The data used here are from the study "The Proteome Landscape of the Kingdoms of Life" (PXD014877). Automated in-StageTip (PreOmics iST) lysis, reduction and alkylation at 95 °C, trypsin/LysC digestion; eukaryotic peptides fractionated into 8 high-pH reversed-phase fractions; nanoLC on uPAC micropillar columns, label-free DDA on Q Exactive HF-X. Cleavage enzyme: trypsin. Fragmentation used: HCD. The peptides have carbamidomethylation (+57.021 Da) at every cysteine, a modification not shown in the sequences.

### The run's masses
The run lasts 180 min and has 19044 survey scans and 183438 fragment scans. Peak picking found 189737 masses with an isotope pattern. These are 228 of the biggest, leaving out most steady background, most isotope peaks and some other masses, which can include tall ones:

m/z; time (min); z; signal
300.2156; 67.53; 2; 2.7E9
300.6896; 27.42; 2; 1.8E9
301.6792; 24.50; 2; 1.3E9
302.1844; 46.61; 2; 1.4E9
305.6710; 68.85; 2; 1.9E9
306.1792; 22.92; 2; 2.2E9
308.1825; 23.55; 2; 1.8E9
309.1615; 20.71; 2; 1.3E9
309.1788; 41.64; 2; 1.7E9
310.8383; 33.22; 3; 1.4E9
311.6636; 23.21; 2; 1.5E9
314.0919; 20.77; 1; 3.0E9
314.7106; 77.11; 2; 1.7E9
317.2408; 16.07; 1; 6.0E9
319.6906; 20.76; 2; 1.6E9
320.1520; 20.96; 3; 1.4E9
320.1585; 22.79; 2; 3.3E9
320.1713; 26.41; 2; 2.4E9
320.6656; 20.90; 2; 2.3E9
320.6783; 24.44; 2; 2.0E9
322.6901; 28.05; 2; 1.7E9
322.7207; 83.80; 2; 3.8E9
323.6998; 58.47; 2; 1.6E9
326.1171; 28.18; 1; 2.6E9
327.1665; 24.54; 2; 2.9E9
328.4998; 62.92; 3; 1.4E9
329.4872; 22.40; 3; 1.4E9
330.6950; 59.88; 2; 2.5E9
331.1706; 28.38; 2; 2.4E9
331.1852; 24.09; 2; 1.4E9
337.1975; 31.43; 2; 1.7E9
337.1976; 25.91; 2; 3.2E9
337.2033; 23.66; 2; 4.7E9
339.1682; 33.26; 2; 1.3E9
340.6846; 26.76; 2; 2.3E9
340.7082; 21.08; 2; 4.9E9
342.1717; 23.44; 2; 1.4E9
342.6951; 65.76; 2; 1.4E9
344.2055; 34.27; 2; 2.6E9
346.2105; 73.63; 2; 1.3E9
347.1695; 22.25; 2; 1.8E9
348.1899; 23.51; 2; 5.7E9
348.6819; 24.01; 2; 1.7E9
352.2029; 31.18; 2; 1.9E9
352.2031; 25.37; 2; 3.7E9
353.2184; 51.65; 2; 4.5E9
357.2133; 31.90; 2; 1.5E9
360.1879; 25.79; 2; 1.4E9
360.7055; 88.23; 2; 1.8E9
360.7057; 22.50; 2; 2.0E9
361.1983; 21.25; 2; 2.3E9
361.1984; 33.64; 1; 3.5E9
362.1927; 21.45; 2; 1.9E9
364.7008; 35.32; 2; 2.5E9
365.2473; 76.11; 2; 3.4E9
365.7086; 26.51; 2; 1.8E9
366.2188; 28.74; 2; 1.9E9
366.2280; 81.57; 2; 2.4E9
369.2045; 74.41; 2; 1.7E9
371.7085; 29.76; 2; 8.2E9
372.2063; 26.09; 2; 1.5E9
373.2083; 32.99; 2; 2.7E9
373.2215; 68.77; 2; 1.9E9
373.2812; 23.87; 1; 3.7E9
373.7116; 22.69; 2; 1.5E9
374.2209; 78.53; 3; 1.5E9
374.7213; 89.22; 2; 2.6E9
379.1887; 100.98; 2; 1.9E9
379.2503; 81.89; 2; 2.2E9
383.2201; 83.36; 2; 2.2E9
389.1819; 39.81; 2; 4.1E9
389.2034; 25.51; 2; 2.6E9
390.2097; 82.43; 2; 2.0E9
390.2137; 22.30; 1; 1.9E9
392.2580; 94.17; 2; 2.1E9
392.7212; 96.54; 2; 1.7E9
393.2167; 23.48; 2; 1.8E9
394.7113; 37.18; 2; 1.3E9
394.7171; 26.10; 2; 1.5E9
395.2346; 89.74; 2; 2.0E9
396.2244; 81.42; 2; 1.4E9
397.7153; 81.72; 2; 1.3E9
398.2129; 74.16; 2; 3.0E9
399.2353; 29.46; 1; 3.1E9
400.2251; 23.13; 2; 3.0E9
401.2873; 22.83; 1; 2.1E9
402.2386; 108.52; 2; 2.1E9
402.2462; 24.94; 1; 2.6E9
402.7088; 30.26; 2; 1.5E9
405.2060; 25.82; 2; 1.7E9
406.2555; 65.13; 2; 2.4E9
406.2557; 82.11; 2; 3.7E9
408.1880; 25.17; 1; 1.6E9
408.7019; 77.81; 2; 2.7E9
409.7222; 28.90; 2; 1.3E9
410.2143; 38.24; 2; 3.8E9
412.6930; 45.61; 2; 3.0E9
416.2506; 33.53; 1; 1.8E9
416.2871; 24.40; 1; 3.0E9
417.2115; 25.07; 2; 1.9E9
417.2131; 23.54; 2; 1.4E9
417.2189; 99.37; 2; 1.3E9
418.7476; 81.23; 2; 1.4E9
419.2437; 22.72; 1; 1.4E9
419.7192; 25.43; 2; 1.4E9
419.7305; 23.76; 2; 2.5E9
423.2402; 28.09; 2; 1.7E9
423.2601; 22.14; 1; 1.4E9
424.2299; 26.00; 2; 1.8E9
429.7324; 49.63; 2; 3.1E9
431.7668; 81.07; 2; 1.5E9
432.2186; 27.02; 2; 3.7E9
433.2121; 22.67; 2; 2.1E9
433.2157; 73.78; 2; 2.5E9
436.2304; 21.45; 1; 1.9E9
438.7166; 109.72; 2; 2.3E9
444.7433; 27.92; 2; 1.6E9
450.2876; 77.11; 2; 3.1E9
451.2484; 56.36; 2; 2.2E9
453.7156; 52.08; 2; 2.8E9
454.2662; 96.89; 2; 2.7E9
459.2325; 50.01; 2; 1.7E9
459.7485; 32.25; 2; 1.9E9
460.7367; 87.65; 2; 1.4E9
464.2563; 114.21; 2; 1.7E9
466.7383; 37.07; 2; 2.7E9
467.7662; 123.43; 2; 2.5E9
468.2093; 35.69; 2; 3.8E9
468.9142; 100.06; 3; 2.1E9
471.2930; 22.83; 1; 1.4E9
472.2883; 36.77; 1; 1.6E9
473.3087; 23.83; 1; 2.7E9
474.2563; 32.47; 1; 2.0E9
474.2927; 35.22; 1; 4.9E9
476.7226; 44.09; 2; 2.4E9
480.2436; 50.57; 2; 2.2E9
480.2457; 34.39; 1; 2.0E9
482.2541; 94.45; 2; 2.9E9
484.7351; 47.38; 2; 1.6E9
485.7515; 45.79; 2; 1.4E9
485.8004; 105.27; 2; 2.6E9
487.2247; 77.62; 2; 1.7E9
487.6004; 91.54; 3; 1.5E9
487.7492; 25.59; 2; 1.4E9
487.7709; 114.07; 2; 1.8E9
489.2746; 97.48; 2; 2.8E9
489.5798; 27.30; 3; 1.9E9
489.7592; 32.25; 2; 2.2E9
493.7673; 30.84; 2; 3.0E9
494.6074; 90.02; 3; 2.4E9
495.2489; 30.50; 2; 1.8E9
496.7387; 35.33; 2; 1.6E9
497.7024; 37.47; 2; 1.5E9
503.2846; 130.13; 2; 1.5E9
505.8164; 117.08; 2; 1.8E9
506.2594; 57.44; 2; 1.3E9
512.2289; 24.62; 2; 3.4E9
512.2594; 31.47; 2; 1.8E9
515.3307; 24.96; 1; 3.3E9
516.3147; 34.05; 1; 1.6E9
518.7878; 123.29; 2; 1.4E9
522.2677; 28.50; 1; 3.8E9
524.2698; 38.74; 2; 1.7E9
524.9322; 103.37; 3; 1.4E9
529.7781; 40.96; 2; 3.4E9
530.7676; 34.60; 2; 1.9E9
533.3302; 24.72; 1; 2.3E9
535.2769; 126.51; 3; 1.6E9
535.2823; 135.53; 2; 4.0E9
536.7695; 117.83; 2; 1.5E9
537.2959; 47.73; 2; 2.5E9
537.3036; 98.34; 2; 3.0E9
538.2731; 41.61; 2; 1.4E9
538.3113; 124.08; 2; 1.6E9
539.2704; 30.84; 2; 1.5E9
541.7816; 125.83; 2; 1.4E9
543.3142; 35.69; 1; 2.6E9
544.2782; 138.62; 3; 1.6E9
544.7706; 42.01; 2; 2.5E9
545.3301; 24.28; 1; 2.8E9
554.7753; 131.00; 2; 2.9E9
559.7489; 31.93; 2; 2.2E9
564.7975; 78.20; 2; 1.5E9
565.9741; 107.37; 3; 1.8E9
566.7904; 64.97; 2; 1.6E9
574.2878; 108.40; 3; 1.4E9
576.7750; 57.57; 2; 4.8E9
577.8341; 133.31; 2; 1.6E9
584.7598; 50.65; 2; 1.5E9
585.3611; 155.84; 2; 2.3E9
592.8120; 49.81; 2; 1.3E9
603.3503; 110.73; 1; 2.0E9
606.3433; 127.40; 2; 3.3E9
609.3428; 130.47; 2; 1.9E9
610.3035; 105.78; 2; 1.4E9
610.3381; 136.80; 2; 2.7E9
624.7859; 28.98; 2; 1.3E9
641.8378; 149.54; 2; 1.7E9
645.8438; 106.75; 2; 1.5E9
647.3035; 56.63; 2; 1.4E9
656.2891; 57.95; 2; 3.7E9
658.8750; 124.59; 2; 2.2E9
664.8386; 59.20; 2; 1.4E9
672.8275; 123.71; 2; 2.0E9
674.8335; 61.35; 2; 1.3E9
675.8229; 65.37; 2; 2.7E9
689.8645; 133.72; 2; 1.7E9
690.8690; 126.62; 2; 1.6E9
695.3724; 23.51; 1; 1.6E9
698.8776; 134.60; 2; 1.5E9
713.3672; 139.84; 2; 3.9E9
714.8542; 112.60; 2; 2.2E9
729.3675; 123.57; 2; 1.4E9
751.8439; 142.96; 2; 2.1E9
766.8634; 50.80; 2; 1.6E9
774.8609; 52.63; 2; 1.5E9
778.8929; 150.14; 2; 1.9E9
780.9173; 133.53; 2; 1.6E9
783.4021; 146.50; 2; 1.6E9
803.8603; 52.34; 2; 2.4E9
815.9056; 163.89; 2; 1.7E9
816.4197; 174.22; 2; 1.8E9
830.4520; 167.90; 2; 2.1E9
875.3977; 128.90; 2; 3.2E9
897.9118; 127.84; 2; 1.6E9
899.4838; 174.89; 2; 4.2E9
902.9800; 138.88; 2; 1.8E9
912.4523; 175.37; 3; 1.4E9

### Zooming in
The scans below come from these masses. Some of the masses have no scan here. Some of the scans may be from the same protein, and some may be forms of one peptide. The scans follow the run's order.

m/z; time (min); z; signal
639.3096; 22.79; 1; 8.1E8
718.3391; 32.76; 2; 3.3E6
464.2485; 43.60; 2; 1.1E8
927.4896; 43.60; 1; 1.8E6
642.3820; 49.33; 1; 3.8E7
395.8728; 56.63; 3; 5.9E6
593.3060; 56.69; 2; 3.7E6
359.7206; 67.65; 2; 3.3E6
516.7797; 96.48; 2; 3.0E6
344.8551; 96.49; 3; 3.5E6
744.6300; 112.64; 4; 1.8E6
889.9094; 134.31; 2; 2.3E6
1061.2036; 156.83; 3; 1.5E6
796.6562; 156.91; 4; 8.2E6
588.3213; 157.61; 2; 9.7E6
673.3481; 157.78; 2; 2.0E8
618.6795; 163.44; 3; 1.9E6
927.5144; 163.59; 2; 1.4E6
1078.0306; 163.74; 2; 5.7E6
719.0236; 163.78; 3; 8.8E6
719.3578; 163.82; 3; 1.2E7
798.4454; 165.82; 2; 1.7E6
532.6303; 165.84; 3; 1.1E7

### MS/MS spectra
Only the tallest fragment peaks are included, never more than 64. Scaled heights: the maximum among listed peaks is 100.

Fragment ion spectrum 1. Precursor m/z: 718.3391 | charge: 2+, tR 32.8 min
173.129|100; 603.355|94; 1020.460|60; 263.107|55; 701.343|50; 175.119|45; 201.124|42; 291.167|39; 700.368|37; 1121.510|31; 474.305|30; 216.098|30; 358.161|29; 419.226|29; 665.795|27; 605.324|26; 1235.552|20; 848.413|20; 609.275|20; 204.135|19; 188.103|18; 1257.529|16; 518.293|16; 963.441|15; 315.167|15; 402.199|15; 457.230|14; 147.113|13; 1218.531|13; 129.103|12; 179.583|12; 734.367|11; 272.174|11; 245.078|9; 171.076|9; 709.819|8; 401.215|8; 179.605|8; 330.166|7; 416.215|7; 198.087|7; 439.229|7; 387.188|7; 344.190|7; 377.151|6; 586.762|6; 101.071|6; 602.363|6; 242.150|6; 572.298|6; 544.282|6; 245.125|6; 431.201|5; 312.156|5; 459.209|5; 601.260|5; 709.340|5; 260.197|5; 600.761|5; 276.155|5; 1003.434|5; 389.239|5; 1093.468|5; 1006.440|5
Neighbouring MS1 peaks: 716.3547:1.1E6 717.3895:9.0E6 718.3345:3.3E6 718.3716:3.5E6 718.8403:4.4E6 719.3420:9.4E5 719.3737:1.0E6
Fragment annotation:
147.113 → y1
204.135 → y2
291.167 → y3
419.226 → y4
518.293 → y5
605.324 → y6
734.367 → y7
848.413 → y8
963.441 → y9
1020.460 → y10
1121.510 → y11
1235.552 → y12
201.124 → b2
315.167 → b3
416.215 → b4
129.103 → y1-H2O
401.215 → y4-H2O
402.199 → y4-NH3
1003.434 → y10-NH3
1218.531 → y12-NH3
609.275 → y12-H2O++
173.129 → a2
709.819 → p-NH3++
188.103 → internal NT-CO
198.087 → internal NT-H2O
216.098 → internal NT
101.071 → Q immonium
What it could be:
1. SLNTGDNESVQSGK (confidence 99%)

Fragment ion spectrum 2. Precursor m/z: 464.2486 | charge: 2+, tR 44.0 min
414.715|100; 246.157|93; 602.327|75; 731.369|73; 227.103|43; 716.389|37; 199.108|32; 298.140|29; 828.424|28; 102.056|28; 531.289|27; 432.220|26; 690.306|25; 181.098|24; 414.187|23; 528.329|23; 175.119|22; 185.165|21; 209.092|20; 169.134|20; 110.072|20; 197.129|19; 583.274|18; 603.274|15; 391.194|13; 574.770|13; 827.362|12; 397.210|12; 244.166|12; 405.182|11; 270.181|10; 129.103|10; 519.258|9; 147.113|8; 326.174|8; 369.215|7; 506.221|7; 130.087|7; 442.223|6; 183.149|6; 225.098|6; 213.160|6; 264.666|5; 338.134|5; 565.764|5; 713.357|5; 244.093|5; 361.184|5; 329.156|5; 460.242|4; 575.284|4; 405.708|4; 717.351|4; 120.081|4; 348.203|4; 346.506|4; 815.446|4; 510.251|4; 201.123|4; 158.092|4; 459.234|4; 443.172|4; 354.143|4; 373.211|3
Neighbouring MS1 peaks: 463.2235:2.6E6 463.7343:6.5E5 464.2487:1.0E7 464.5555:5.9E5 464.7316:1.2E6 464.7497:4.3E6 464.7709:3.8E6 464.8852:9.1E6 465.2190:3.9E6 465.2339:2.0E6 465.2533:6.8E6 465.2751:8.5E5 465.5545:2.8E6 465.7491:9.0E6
Fragment annotation:
175.119 → y1
246.157 → y2
361.184 → y3
432.220 → y4
531.289 → y5
602.327 → y6
731.369 → y7
828.424 → y8
414.715 → y8++
197.129 → b2
326.174 → b3
397.210 → b4
158.092 → y1-NH3
713.357 → y7-H2O
405.708 → y8-H2O++
169.134 → a2
369.215 → a4
298.140 → internal PEA
583.274 → internal PEAVAD
102.056 → E immonium
What it could be:
1. VPEAVADAR (confidence 99%)
Another precursor seems to contribute: EPEPLHSPDSER, charge 3, m/z 464.88; its peaks: b2 227.103, y3 391.194, y4 506.221, y5 603.274, y6 690.306, y7 827.362

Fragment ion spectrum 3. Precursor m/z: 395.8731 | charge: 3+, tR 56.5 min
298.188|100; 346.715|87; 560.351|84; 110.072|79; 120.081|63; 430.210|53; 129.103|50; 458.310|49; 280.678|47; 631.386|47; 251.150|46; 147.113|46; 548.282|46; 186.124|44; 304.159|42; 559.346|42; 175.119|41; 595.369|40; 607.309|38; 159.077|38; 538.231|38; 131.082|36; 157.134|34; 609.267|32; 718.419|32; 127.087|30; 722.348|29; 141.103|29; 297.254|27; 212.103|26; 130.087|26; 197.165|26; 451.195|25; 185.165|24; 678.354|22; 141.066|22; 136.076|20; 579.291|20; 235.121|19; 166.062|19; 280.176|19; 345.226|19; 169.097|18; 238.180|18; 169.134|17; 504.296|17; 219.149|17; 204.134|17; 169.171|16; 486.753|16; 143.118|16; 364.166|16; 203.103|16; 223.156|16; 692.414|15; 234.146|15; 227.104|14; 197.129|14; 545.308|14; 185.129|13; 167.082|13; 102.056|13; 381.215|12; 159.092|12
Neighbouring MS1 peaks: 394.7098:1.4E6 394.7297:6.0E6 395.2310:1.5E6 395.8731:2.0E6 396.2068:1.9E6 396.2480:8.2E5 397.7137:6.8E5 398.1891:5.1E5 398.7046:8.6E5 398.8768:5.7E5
Fragment annotation:
147.113 → y1
204.134 → y2
364.166 → y3
451.195 → y4
538.231 → y5
609.267 → y6
722.348 → y7
430.210 → y8++
486.753 → y9++
129.103 → y1-H2O
130.087 → y1-NH3
280.176 → b5-H2O++
186.124 → a2
110.072 → H immonium
What it could be:
1. NVLHLASSCGK (confidence 99%)

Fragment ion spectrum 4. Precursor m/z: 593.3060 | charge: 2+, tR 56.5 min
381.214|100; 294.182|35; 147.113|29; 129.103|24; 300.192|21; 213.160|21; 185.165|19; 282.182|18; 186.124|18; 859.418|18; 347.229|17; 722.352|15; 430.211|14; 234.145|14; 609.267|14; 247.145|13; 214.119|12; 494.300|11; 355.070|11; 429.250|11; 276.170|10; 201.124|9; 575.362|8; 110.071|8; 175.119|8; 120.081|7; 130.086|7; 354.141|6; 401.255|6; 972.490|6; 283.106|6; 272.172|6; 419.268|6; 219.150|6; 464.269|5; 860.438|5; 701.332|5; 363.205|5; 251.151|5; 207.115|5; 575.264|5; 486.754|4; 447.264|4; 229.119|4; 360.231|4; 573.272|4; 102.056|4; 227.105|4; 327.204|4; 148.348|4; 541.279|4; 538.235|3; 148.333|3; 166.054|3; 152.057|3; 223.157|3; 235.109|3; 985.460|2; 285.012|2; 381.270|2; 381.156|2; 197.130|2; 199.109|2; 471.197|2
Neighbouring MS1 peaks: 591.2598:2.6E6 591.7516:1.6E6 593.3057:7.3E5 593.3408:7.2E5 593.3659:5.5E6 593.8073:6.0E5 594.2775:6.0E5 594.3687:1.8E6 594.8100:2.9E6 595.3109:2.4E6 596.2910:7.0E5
The same neutral mass as scan 3, at another charge and at about the same time. Recurring here: scan 3's y1, y5, y6, y7, y8++ and y9++.
Fragment annotation:
147.113 → y1
538.235 → y5
609.267 → y6
722.352 → y7
859.418 → y8
430.211 → y8++
972.490 → y9
486.754 → y9++
214.119 → b2
327.204 → b3
464.269 → b4
129.103 → y1-H2O
130.086 → y1-NH3
186.124 → a2
110.071 → H immonium
What it could be:
1. NVLHLASSCGK (confidence 99%)

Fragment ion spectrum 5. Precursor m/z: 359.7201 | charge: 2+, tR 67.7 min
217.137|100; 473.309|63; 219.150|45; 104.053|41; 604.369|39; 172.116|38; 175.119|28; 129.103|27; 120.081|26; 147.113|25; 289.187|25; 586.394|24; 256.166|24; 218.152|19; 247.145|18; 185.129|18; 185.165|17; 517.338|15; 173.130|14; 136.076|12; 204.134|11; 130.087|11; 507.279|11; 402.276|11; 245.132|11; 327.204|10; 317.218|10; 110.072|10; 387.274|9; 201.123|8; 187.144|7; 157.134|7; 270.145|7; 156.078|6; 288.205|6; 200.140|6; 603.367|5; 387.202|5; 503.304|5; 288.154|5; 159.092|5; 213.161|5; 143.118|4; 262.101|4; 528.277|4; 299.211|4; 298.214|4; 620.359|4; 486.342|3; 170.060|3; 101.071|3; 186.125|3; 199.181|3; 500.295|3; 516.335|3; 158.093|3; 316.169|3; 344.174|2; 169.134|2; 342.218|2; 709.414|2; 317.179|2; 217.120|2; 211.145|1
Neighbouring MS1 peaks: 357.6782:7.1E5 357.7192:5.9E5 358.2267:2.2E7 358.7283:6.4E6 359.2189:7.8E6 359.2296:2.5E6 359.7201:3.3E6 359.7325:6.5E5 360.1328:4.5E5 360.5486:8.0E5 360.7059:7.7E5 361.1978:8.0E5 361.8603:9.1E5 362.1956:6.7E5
Fragment annotation:
147.113 → y1
218.152 → y2
289.187 → y3
402.276 → y4
473.309 → y5
586.394 → y6
245.132 → b2
316.169 → b3
500.295 → b5
129.103 → y1-H2O
130.087 → y1-NH3
200.140 → y2-H2O
201.123 → y2-NH3
217.137 → a2
157.134 → internal IA-CO
185.129 → internal IA
256.166 → internal ALA
298.214 → internal IAL
327.204 → internal ALAA
104.053 → M immonium
What it could be:
1. MIALAAK picked at isotope +1 (confidence 90%)

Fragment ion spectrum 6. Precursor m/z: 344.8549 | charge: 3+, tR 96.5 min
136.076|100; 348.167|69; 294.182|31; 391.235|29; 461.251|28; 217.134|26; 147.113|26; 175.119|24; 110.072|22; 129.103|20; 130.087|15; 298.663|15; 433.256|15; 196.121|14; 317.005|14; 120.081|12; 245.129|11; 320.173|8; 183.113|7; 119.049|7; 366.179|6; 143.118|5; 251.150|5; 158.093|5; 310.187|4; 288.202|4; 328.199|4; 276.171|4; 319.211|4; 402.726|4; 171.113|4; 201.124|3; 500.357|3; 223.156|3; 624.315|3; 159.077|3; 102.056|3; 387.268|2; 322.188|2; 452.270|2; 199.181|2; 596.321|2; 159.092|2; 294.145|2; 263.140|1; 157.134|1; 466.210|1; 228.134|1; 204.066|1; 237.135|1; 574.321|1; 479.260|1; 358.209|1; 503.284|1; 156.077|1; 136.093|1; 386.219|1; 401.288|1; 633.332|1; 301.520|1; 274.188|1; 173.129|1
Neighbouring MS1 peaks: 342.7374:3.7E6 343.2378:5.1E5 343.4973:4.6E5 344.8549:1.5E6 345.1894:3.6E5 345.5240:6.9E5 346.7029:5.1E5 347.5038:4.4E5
Fragment annotation:
147.113 → y1
294.182 → y2
391.235 → y3
196.121 → y3++
402.726 → y6++
366.179 → b3
479.260 → b4
129.103 → y1-H2O
130.087 → y1-NH3
276.171 → y2-H2O
348.167 → b3-H2O
461.251 → b4-H2O
624.315 → b5-H2O
102.056 → a1
201.124 → a2
217.134 → internal PF-CO
223.156 → internal HL-CO
237.135 → internal VH
245.129 → internal PF
251.150 → internal HL
110.072 → H immonium
120.081 → F immonium
136.076 → Y immonium
What it could be:
1. EVHLYPFK (confidence 99%)

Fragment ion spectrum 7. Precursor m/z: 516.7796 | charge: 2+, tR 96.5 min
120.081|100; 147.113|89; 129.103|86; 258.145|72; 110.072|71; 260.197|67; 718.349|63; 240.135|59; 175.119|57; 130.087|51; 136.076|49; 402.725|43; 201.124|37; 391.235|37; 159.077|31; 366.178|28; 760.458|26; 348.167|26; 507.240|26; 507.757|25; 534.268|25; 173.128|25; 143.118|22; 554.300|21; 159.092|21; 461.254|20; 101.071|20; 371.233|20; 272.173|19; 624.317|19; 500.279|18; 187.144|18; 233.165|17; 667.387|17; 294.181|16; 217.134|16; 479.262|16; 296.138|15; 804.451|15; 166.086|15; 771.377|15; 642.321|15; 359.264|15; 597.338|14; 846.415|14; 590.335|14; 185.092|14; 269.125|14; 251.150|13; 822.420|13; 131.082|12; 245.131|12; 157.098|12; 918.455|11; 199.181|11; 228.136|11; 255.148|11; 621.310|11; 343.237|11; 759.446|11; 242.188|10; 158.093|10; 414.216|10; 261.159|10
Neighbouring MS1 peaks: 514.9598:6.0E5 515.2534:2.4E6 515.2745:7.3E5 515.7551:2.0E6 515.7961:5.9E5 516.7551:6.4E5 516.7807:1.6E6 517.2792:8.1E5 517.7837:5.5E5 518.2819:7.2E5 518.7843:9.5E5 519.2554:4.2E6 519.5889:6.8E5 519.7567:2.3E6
The same neutral mass as scan 6, in a different charge state and at about the same time. Shared peaks include scan 6's b3, b4, y1, y2, y3 and y6++.
Fragment annotation:
147.113 → y1
294.181 → y2
391.235 → y3
554.300 → y4
667.387 → y5
402.725 → y6++
366.178 → b3
479.262 → b4
240.135 → b4++
642.321 → b5
129.103 → y1-H2O
130.087 → y1-NH3
348.167 → b3-H2O
461.254 → b4-H2O
624.317 → b5-H2O
201.124 → a2
217.134 → internal PF-CO
245.131 → internal PF
251.150 → internal HL
414.216 → internal HLY
110.072 → H immonium
120.081 → F immonium
136.076 → Y immonium
What it could be:
1. EVHLYPFK (confidence 99%)

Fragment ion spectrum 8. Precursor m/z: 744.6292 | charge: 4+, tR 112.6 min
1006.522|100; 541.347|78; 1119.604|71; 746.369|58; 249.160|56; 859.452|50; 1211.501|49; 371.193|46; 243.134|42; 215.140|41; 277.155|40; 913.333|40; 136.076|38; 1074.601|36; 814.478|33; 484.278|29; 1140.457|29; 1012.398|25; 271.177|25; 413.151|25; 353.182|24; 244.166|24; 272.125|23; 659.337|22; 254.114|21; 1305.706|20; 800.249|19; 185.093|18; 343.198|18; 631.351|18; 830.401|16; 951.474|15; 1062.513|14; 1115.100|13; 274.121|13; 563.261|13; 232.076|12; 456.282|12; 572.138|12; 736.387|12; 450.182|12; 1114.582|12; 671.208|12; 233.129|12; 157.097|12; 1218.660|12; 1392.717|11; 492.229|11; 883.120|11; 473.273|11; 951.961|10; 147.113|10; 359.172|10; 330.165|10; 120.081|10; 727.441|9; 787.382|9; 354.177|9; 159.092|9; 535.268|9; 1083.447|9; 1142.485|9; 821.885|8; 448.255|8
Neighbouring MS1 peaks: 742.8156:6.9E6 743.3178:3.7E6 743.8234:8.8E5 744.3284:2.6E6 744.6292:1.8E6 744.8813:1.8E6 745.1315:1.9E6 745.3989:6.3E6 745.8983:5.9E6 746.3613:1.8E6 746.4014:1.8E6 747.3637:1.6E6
Fragment annotation:
541.347 → y5
271.177 → y5++
727.441 → y7
814.478 → y8
1074.601 → y10
1114.582 → y20++
243.134 → b2
330.165 → b3
951.474 → b17++
215.140 → a2
254.114 → internal SPS-H2O
272.125 → internal SPS
354.177 → internal PQQ
371.193 → internal SSVP
136.076 → Y immonium
What it could be:
1. LESPSYAPSHQLHTPQQPYSSVPGVIR (confidence 90%)

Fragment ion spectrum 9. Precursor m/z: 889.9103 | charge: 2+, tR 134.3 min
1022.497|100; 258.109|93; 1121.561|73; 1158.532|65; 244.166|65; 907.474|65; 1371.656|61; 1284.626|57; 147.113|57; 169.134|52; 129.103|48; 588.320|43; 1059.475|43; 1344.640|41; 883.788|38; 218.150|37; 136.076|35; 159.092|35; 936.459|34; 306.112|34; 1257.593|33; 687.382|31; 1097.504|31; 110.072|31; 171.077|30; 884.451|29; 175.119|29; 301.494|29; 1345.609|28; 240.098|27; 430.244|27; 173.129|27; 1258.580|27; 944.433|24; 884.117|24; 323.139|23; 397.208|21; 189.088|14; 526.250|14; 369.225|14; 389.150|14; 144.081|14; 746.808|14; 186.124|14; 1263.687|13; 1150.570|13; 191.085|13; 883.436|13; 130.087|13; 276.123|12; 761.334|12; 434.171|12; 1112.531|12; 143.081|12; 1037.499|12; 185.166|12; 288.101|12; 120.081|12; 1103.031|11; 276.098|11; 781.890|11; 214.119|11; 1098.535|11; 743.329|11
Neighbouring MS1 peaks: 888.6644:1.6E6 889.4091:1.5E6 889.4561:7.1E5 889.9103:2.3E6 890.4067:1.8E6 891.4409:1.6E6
Fragment annotation:
147.113 → y1
244.166 → y2
430.244 → y3
588.320 → y5
687.382 → y6
907.474 → y8
1022.497 → y9
1121.561 → y10
1284.626 → y11
1371.656 → y12
189.088 → b2
276.123 → b3
129.103 → y1-H2O
130.087 → y1-NH3
743.329 → y13-NH3++
171.077 → b2-H2O
258.109 → b3-H2O
389.150 → b4-H2O
288.101 → internal SMS-H2O
306.112 → internal SMS
136.076 → Y immonium
159.092 → W immonium
What it could be:
1. STSMSYVDGYVGTWPK picked at isotope +1 (confidence 99%)

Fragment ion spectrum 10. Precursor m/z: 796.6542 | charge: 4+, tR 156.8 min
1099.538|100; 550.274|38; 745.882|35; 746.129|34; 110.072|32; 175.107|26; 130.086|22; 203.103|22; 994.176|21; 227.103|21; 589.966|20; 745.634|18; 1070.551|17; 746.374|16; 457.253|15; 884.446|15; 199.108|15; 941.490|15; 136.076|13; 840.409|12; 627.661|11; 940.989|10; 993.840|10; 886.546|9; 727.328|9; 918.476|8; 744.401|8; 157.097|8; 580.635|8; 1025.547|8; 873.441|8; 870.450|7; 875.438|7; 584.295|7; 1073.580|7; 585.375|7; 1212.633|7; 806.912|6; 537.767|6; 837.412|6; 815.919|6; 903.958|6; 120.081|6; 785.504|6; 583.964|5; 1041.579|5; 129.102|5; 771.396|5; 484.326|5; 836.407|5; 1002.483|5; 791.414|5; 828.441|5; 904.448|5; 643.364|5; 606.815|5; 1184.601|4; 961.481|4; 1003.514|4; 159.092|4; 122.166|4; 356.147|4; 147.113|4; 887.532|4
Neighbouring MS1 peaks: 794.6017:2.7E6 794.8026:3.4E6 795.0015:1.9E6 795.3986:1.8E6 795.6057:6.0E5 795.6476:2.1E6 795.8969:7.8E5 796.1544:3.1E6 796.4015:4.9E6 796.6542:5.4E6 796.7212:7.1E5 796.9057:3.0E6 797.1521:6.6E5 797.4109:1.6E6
Fragment annotation:
457.253 → y4
643.364 → y6
744.401 → y7
873.441 → y8
1002.483 → y9
1099.538 → y10
550.274 → y10++
1212.633 → y11
606.815 → y11++
903.958 → y16++
1070.551 → y19++
870.450 → y23+++
918.476 → y25+++
961.481 → y26+++
993.840 → y27+++
745.634 → y27++++
203.103 → b2
175.107 → a2
199.108 → internal TP
227.103 → internal PE
356.147 → internal PEE
110.072 → H immonium
159.092 → W immonium
745.882 → y27++++ isotope
746.129 → y27++++ 2nd isotope
746.374 → y27++++ 3rd isotope
994.176 → y27+++ isotope
What it could be:
1. TTPEGSELNIPHVVAWTHIPEETSVPQGR picked at isotope +2 (confidence 85%)
2. TTPEGSELN(deam)IPHVVAWTHIPEETSVPQGR picked at isotope +1 (confidence 10%)
Either deamidation, or the instrument picked a heavier isotope.

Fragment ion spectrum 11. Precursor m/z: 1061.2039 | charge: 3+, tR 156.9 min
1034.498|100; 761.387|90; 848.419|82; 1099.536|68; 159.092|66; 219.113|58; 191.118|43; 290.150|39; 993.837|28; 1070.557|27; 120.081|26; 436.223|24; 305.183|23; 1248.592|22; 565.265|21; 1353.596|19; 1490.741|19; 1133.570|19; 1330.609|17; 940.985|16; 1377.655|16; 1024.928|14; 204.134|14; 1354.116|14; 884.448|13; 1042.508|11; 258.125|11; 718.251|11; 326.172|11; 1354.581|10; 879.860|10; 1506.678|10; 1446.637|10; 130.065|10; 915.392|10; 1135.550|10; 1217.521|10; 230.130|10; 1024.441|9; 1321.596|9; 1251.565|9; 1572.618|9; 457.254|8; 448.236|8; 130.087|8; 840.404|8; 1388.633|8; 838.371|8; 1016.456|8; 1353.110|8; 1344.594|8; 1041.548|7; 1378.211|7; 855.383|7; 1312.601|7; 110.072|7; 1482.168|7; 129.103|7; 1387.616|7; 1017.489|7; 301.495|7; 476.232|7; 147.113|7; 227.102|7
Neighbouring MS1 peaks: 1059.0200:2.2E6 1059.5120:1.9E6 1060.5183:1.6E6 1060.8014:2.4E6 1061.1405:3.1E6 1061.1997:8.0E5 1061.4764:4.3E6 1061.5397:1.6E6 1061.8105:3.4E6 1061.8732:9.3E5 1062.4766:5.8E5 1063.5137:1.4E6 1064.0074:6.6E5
Fragment annotation:
457.254 → y4
1099.536 → y10
1070.557 → y19++
993.837 → y27+++
1042.508 → b10
110.072 → H immonium
159.092 → W immonium
What it could be:
1. TTPEGSELNIPHVVAWTHIPEETSVPQGR (confidence 60%)
Another precursor seems to contribute: AFAWGM(ox)GTNHQLGTGEEEDVWSPVEMTGK, charge 3, m/z 1060.80; its peaks: y1 147.113, y2 204.134, b2 219.113, b3 290.150, y3 305.183, y4 436.223, b4 476.232, y5 565.265, y7 761.387, y8 848.419, y9 1034.498, y10 1133.570, b11 1217.521, y11 1248.592, b13 1387.616, y13 1506.678

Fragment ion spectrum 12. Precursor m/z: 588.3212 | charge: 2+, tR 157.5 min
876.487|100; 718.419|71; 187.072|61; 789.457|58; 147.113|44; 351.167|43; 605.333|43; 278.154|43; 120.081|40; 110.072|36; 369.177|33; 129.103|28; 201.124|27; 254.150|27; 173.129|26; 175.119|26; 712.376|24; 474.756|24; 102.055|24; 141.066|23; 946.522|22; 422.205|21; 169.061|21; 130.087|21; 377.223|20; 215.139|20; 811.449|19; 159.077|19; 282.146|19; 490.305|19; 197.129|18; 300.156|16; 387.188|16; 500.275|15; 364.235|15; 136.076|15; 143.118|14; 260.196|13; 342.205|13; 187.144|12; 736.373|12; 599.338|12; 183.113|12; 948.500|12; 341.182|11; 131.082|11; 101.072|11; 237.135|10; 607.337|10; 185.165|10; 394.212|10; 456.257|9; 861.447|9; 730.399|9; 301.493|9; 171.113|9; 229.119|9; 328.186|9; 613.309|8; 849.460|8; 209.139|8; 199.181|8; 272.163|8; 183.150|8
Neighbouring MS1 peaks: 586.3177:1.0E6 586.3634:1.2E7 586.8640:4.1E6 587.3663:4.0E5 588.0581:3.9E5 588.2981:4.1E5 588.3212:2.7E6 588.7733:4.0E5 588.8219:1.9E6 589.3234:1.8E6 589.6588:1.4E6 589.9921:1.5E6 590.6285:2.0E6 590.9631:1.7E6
Fragment annotation:
147.113 → y1
278.154 → y2
377.223 → y3
490.305 → y4
605.333 → y5
718.419 → y6
789.457 → y7
876.487 → y8
187.072 → b2
300.156 → b3
387.188 → b4
129.103 → y1-H2O
130.087 → y1-NH3
169.061 → b2-H2O
282.146 → b3-H2O
369.177 → b4-H2O
102.055 → a1
159.077 → a2
272.163 → a3
143.118 → internal GL-CO
171.113 → internal GL
173.129 → internal LS-CO
183.113 → internal LS-H2O
201.124 → internal LS
229.119 → internal LD
328.186 → internal DLV
342.205 → internal LDL
What it could be:
1. EGLSALDLVMK (confidence 99%)

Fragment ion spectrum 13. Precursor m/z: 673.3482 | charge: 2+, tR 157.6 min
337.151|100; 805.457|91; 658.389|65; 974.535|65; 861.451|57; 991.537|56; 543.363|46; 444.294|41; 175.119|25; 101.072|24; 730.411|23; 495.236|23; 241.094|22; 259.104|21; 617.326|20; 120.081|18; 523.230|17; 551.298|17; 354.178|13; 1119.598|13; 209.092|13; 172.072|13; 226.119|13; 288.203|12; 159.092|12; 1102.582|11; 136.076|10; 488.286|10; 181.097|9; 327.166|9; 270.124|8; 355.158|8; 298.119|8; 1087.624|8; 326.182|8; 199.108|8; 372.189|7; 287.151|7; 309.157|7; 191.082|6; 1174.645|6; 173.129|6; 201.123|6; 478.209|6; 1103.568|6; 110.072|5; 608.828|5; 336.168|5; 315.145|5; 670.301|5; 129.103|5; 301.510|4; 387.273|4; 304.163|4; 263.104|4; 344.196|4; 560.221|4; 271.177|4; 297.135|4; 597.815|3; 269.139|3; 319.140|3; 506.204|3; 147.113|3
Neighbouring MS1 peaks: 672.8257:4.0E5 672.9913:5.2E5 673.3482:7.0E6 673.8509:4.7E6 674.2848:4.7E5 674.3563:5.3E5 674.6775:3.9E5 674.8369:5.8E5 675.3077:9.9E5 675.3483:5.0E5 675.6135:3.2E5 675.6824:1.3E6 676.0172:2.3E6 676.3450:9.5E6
Fragment annotation: no assignments
What it could be: no peptide assigned
A peptide near this m/z would explain some peaks: GNSIIMLEALER, charge 2, m/z 673.36; its peaks: b2 172.072, y1 175.119, b3 259.104, y2 304.163, b4 372.189, y4 488.286, y5 617.326, y6 730.411, y7 861.451, y8 974.535, y9 1087.624, y10 1174.645

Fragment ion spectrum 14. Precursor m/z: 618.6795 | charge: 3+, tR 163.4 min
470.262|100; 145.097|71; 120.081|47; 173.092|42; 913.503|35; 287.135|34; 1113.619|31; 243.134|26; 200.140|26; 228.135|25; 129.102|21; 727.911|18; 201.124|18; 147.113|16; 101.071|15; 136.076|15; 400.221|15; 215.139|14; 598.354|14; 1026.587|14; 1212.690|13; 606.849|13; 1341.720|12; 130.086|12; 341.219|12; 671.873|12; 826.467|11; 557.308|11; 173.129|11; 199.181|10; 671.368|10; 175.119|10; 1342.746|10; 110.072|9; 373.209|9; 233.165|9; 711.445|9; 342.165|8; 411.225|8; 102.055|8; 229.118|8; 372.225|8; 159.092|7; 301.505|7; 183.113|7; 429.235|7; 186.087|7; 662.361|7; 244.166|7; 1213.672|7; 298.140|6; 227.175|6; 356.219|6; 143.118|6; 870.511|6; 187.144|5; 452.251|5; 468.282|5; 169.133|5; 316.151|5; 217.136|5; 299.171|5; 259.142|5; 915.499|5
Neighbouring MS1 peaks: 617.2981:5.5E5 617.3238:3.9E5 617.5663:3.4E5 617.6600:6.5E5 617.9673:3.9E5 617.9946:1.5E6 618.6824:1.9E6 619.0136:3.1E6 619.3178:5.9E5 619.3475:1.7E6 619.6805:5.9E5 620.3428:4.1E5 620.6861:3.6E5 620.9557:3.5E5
Fragment annotation:
147.113 → y1
373.209 → y3
470.262 → y4
598.354 → y5
711.445 → y6
826.467 → y7
913.503 → y8
1026.587 → y9
1113.619 → y10
557.308 → y10++
1212.690 → y11
606.849 → y11++
1341.720 → y12
671.368 → y12++
727.911 → y13++
173.092 → b2
287.135 → b3
400.221 → b4
129.102 → y1-H2O
130.086 → y1-NH3
452.251 → y4-H2O
662.361 → y12-H2O++
145.097 → a2
259.142 → a3
372.225 → a4
173.129 → internal SL-CO
183.113 → internal SL-H2O
186.087 → internal AN
199.181 → internal LI-CO
200.140 → internal NL-CO
201.124 → internal SL
215.139 → internal IE-CO
227.175 → internal LI
228.135 → internal NL
229.118 → internal EV
243.134 → internal IE
298.140 → internal EVS-H2O
299.171 → internal ANL
316.151 → internal EVS
341.219 → internal NLI
356.219 → internal LIE
429.235 → internal IEVS
102.055 → E immonium
671.873 → y12++ isotope
What it could be:
1. TANLIEVSLSDLKPPEK (confidence 99%)

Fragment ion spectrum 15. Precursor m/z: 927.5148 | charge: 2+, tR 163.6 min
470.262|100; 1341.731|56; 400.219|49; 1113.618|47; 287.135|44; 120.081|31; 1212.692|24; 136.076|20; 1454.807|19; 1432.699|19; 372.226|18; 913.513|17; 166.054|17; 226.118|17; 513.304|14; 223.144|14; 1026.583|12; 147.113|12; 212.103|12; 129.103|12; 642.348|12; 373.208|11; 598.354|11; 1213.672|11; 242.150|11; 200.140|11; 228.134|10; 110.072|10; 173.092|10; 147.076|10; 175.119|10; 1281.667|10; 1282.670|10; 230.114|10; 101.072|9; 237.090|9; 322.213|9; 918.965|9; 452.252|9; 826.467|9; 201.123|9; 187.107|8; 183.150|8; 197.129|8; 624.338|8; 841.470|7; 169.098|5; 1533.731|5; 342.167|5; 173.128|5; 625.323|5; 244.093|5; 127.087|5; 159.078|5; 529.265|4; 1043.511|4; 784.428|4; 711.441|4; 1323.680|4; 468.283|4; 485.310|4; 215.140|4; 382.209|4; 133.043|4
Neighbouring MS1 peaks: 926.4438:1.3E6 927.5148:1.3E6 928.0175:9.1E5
The same neutral mass as scan 14, in a different charge state and at about the same time. The peaks in common include scan 14's y5, y6, y7, y8, y9, y10, y11 and y12.
Fragment annotation:
147.113 → y1
373.208 → y3
470.262 → y4
598.354 → y5
711.441 → y6
826.467 → y7
913.513 → y8
1026.583 → y9
1113.618 → y10
1212.692 → y11
1341.731 → y12
1454.807 → y13
841.470 → y15++
173.092 → b2
287.135 → b3
400.219 → b4
513.304 → b5
642.348 → b6
129.103 → y1-H2O
452.252 → y4-H2O
382.209 → b4-H2O
624.338 → b6-H2O
625.323 → b6-NH3
372.226 → a4
485.310 → a5
169.098 → internal VS-H2O
173.128 → internal SL-CO
187.107 → internal VS
200.140 → internal NL-CO
201.123 → internal SL
228.134 → internal NL
What it could be:
1. TANLIEVSLSDLKPPEK (confidence 99%)

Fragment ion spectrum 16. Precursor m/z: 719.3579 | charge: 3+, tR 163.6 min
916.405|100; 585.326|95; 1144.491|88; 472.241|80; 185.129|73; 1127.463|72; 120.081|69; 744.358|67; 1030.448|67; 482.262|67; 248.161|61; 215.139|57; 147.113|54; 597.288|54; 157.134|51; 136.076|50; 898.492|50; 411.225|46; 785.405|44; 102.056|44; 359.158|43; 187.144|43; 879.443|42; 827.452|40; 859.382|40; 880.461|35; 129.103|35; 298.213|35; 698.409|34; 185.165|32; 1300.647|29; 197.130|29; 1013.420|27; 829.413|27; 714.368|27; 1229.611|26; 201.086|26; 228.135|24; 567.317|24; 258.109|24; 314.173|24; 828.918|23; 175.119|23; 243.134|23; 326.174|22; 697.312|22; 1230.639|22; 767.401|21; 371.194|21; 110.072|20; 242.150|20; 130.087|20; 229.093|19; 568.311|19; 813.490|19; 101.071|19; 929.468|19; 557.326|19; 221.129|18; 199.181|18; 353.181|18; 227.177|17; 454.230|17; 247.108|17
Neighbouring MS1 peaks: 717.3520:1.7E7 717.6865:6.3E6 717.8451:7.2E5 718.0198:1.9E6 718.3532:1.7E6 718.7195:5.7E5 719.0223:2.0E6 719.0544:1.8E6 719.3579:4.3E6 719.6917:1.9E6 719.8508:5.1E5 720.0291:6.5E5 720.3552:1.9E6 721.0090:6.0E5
Fragment annotation:
147.113 → y1
248.161 → y2
411.225 → y3
482.262 → y4
597.288 → y5
744.358 → y6
859.382 → y7
916.405 → y8
1030.448 → y9
1144.491 → y10
215.139 → b2
472.241 → b4
585.326 → b5
698.409 → b6
827.452 → b7
898.492 → b8
129.103 → y1-H2O
130.087 → y1-NH3
1013.420 → y9-NH3
1127.463 → y10-NH3
197.130 → b2-H2O
326.174 → b3-H2O
454.230 → b4-H2O
567.317 → b5-H2O
187.144 → a2
557.326 → a5
157.134 → internal AI-CO
185.129 → internal AI
199.181 → internal LI-CO
201.086 → internal EA
227.177 → internal LI
228.135 → internal IN
229.093 → internal NN
242.150 → internal QL
243.134 → internal IE
258.109 → internal EQ
314.173 → internal IEA
353.181 → internal EQL-H2O
359.158 → internal TEQ
371.194 → internal EQL
101.071 → Q immonium
102.056 → E immonium
120.081 → F immonium
136.076 → Y immonium
What it could be:
1. ITEQLIEAINNGDFDAYTK picked at isotope +1 (confidence 99%)

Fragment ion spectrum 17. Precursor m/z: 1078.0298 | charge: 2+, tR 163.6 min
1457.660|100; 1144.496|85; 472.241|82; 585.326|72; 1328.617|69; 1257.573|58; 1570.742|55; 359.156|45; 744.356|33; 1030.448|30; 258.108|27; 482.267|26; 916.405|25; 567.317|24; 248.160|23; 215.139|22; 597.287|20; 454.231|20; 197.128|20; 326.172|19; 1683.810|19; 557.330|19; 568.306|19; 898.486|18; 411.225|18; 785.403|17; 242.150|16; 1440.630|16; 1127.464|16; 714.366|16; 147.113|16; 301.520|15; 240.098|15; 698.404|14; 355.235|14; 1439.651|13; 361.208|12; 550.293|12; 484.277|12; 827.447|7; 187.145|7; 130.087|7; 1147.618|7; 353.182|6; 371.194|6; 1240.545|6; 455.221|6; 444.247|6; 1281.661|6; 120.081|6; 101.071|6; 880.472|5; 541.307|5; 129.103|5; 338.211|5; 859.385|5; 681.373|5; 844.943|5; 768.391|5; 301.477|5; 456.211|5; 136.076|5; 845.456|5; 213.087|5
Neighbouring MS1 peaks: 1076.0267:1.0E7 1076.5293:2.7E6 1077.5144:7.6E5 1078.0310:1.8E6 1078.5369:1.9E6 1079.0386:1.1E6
Fragment annotation:
147.113 → y1
248.160 → y2
411.225 → y3
482.267 → y4
597.287 → y5
744.356 → y6
859.385 → y7
916.405 → y8
1030.448 → y9
1144.496 → y10
1257.573 → y11
1328.617 → y12
1457.660 → y13
1570.742 → y14
1683.810 → y15
215.139 → b2
472.241 → b4
585.326 → b5
698.404 → b6
827.447 → b7
898.486 → b8
129.103 → y1-H2O
130.087 → y1-NH3
1127.464 → y10-NH3
1240.545 → y11-NH3
1439.651 → y13-H2O
1440.630 → y13-NH3
197.128 → b2-H2O
326.172 → b3-H2O
454.231 → b4-H2O
455.221 → b4-NH3
567.317 → b5-H2O
568.306 → b5-NH3
681.373 → b6-NH3
880.472 → b8-H2O
187.145 → a2
444.247 → a4
557.330 → a5
240.098 → internal EQ-H2O
242.150 → internal QL
258.108 → internal EQ
353.182 → internal EQL-H2O
355.235 → internal QLI
359.156 → internal TEQ
371.194 → internal EQL
484.277 → internal EQLI
101.071 → Q immonium
120.081 → F immonium
136.076 → Y immonium
What it could be:
1. ITEQLIEAINNGDFDAYTK (confidence 99%)

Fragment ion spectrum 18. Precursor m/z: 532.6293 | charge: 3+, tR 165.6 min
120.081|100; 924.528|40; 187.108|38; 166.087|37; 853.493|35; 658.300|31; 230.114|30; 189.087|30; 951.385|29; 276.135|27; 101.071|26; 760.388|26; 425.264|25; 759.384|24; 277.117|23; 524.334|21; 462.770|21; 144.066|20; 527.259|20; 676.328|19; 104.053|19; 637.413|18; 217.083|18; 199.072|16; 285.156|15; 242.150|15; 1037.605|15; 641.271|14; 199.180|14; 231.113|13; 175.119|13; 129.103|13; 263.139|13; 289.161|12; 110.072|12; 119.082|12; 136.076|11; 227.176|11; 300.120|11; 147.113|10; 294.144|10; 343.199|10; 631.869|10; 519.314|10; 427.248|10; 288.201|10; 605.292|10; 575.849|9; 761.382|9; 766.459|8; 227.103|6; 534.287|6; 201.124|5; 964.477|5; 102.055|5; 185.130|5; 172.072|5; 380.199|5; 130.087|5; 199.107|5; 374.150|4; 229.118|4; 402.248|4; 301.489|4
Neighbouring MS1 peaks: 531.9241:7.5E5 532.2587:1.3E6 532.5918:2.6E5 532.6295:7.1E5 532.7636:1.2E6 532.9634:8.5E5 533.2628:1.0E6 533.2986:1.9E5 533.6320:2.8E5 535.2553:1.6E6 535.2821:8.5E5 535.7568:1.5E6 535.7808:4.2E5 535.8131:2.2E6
Fragment annotation:
175.119 → y1
288.201 → y2
425.264 → y3
524.334 → y4
637.413 → y5
766.459 → y6
853.493 → y7
427.248 → y7++
924.528 → y8
462.770 → y8++
1037.605 → y9
519.314 → y9++
575.849 → y10++
217.083 → b2
199.072 → b2-H2O
300.120 → b3-H2O
189.087 → a2
343.199 → internal TQL
101.071 → Q immonium
102.055 → E immonium
110.072 → H immonium
What it could be:
1. DTTQLLASELVHLR (confidence 99%)

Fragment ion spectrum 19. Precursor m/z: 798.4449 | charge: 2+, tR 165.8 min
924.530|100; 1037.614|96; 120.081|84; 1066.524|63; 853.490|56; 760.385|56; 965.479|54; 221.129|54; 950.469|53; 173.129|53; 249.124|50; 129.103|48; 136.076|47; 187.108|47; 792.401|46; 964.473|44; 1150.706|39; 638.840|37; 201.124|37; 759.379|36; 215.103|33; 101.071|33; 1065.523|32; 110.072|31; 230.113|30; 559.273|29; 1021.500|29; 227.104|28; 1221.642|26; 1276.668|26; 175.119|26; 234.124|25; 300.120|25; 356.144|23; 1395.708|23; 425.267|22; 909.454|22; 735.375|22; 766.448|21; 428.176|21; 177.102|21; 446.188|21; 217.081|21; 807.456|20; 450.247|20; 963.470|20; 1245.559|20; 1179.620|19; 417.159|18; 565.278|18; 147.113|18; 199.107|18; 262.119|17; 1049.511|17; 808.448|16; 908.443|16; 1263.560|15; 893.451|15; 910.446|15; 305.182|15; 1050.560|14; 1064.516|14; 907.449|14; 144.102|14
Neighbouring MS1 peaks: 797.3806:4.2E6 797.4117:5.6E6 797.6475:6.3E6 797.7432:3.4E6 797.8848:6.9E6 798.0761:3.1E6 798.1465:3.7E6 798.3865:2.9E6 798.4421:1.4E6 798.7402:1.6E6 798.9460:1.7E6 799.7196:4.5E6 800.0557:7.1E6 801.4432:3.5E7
Same neutral mass as scan 18, in a different charge state and at about the same time. Shared peaks include that scan's b2, y1, y3, y6, y7, y8 and y9.
Fragment annotation:
175.119 → y1
425.267 → y3
766.448 → y6
853.490 → y7
924.530 → y8
1037.614 → y9
1150.706 → y10
217.081 → b2
446.188 → b4
559.273 → b5
300.120 → b3-H2O
428.176 → b4-H2O
101.071 → Q immonium
110.072 → H immonium
What it could be:
1. DTTQLLASELVHLR (confidence 99%)
Another precursor seems to contribute: DVSDLTGFPEMLGGR, charge 2, m/z 797.38; its peaks: b2 215.103, b4 417.159, y7 759.379, y9 963.470, y10 1064.516

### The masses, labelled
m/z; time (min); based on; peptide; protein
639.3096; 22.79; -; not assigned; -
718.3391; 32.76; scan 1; SLNTGDNESVQSGK; CAMSAP2
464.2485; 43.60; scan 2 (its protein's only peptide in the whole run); VPEAVADAR; FDX1 (rests on one peptide)
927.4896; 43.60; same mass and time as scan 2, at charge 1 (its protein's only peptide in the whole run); VPEAVADAR; FDX1 (rests on one peptide)
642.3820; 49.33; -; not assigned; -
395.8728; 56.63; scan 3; NVLHLASSCGK; IBTK
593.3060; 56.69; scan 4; NVLHLASSCGK; IBTK
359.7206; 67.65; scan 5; MIALAAK picked at isotope +1; IBTK
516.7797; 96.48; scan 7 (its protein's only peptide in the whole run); EVHLYPFK; Bromodomain containing 10 (A0A8V0YJQ7) (rests on one peptide)
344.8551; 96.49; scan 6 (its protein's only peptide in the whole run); EVHLYPFK; Bromodomain containing 10 (A0A8V0YJQ7) (rests on one peptide)
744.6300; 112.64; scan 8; LESPSYAPSHQLHTPQQPYSSVPGVIR; CAMSAP2
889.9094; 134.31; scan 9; STSMSYVDGYVGTWPK picked at isotope +1; CAMSAP2
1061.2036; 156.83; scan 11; TTPEGSELNIPHVVAWTHIPEETSVPQGR (uncertain); CAMSAP2, if the peptide is right
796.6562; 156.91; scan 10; TTPEGSELNIPHVVAWTHIPEETSVPQGR picked at isotope +2; CAMSAP2
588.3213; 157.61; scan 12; EGLSALDLVMK; IBTK
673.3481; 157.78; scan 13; not assigned; -
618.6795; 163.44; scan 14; TANLIEVSLSDLKPPEK; CAMSAP2
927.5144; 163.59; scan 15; TANLIEVSLSDLKPPEK; CAMSAP2
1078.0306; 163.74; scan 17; ITEQLIEAINNGDFDAYTK; CAMK2G
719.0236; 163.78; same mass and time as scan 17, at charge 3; ITEQLIEAINNGDFDAYTK; CAMK2G
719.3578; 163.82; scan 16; ITEQLIEAINNGDFDAYTK picked at isotope +1; CAMK2G
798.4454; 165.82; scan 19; DTTQLLASELVHLR; CAMSAP2
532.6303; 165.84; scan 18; DTTQLLASELVHLR; CAMSAP2

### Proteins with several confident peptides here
- Scans 1, 8, 9, 10, 14, 15, 18 and 19: 6 peptides of Calmodulin regulated spectrin associated protein family member 2 (CAMSAP2, A0A8V0YD43). These scans cover residues 384-410, 412-427, 721-763, 1121-1137 and 1294-1307 of its 1490 residues. Scan 11 may belong here too.
- Scans 3, 4, 5 and 12: 3 peptides of Inhibitor of Bruton tyrosine kinase (IBTK, A0A3Q2U7Z3). These scans cover residues 54-64, 119-129 and 1161-1167 of its 1357 residues.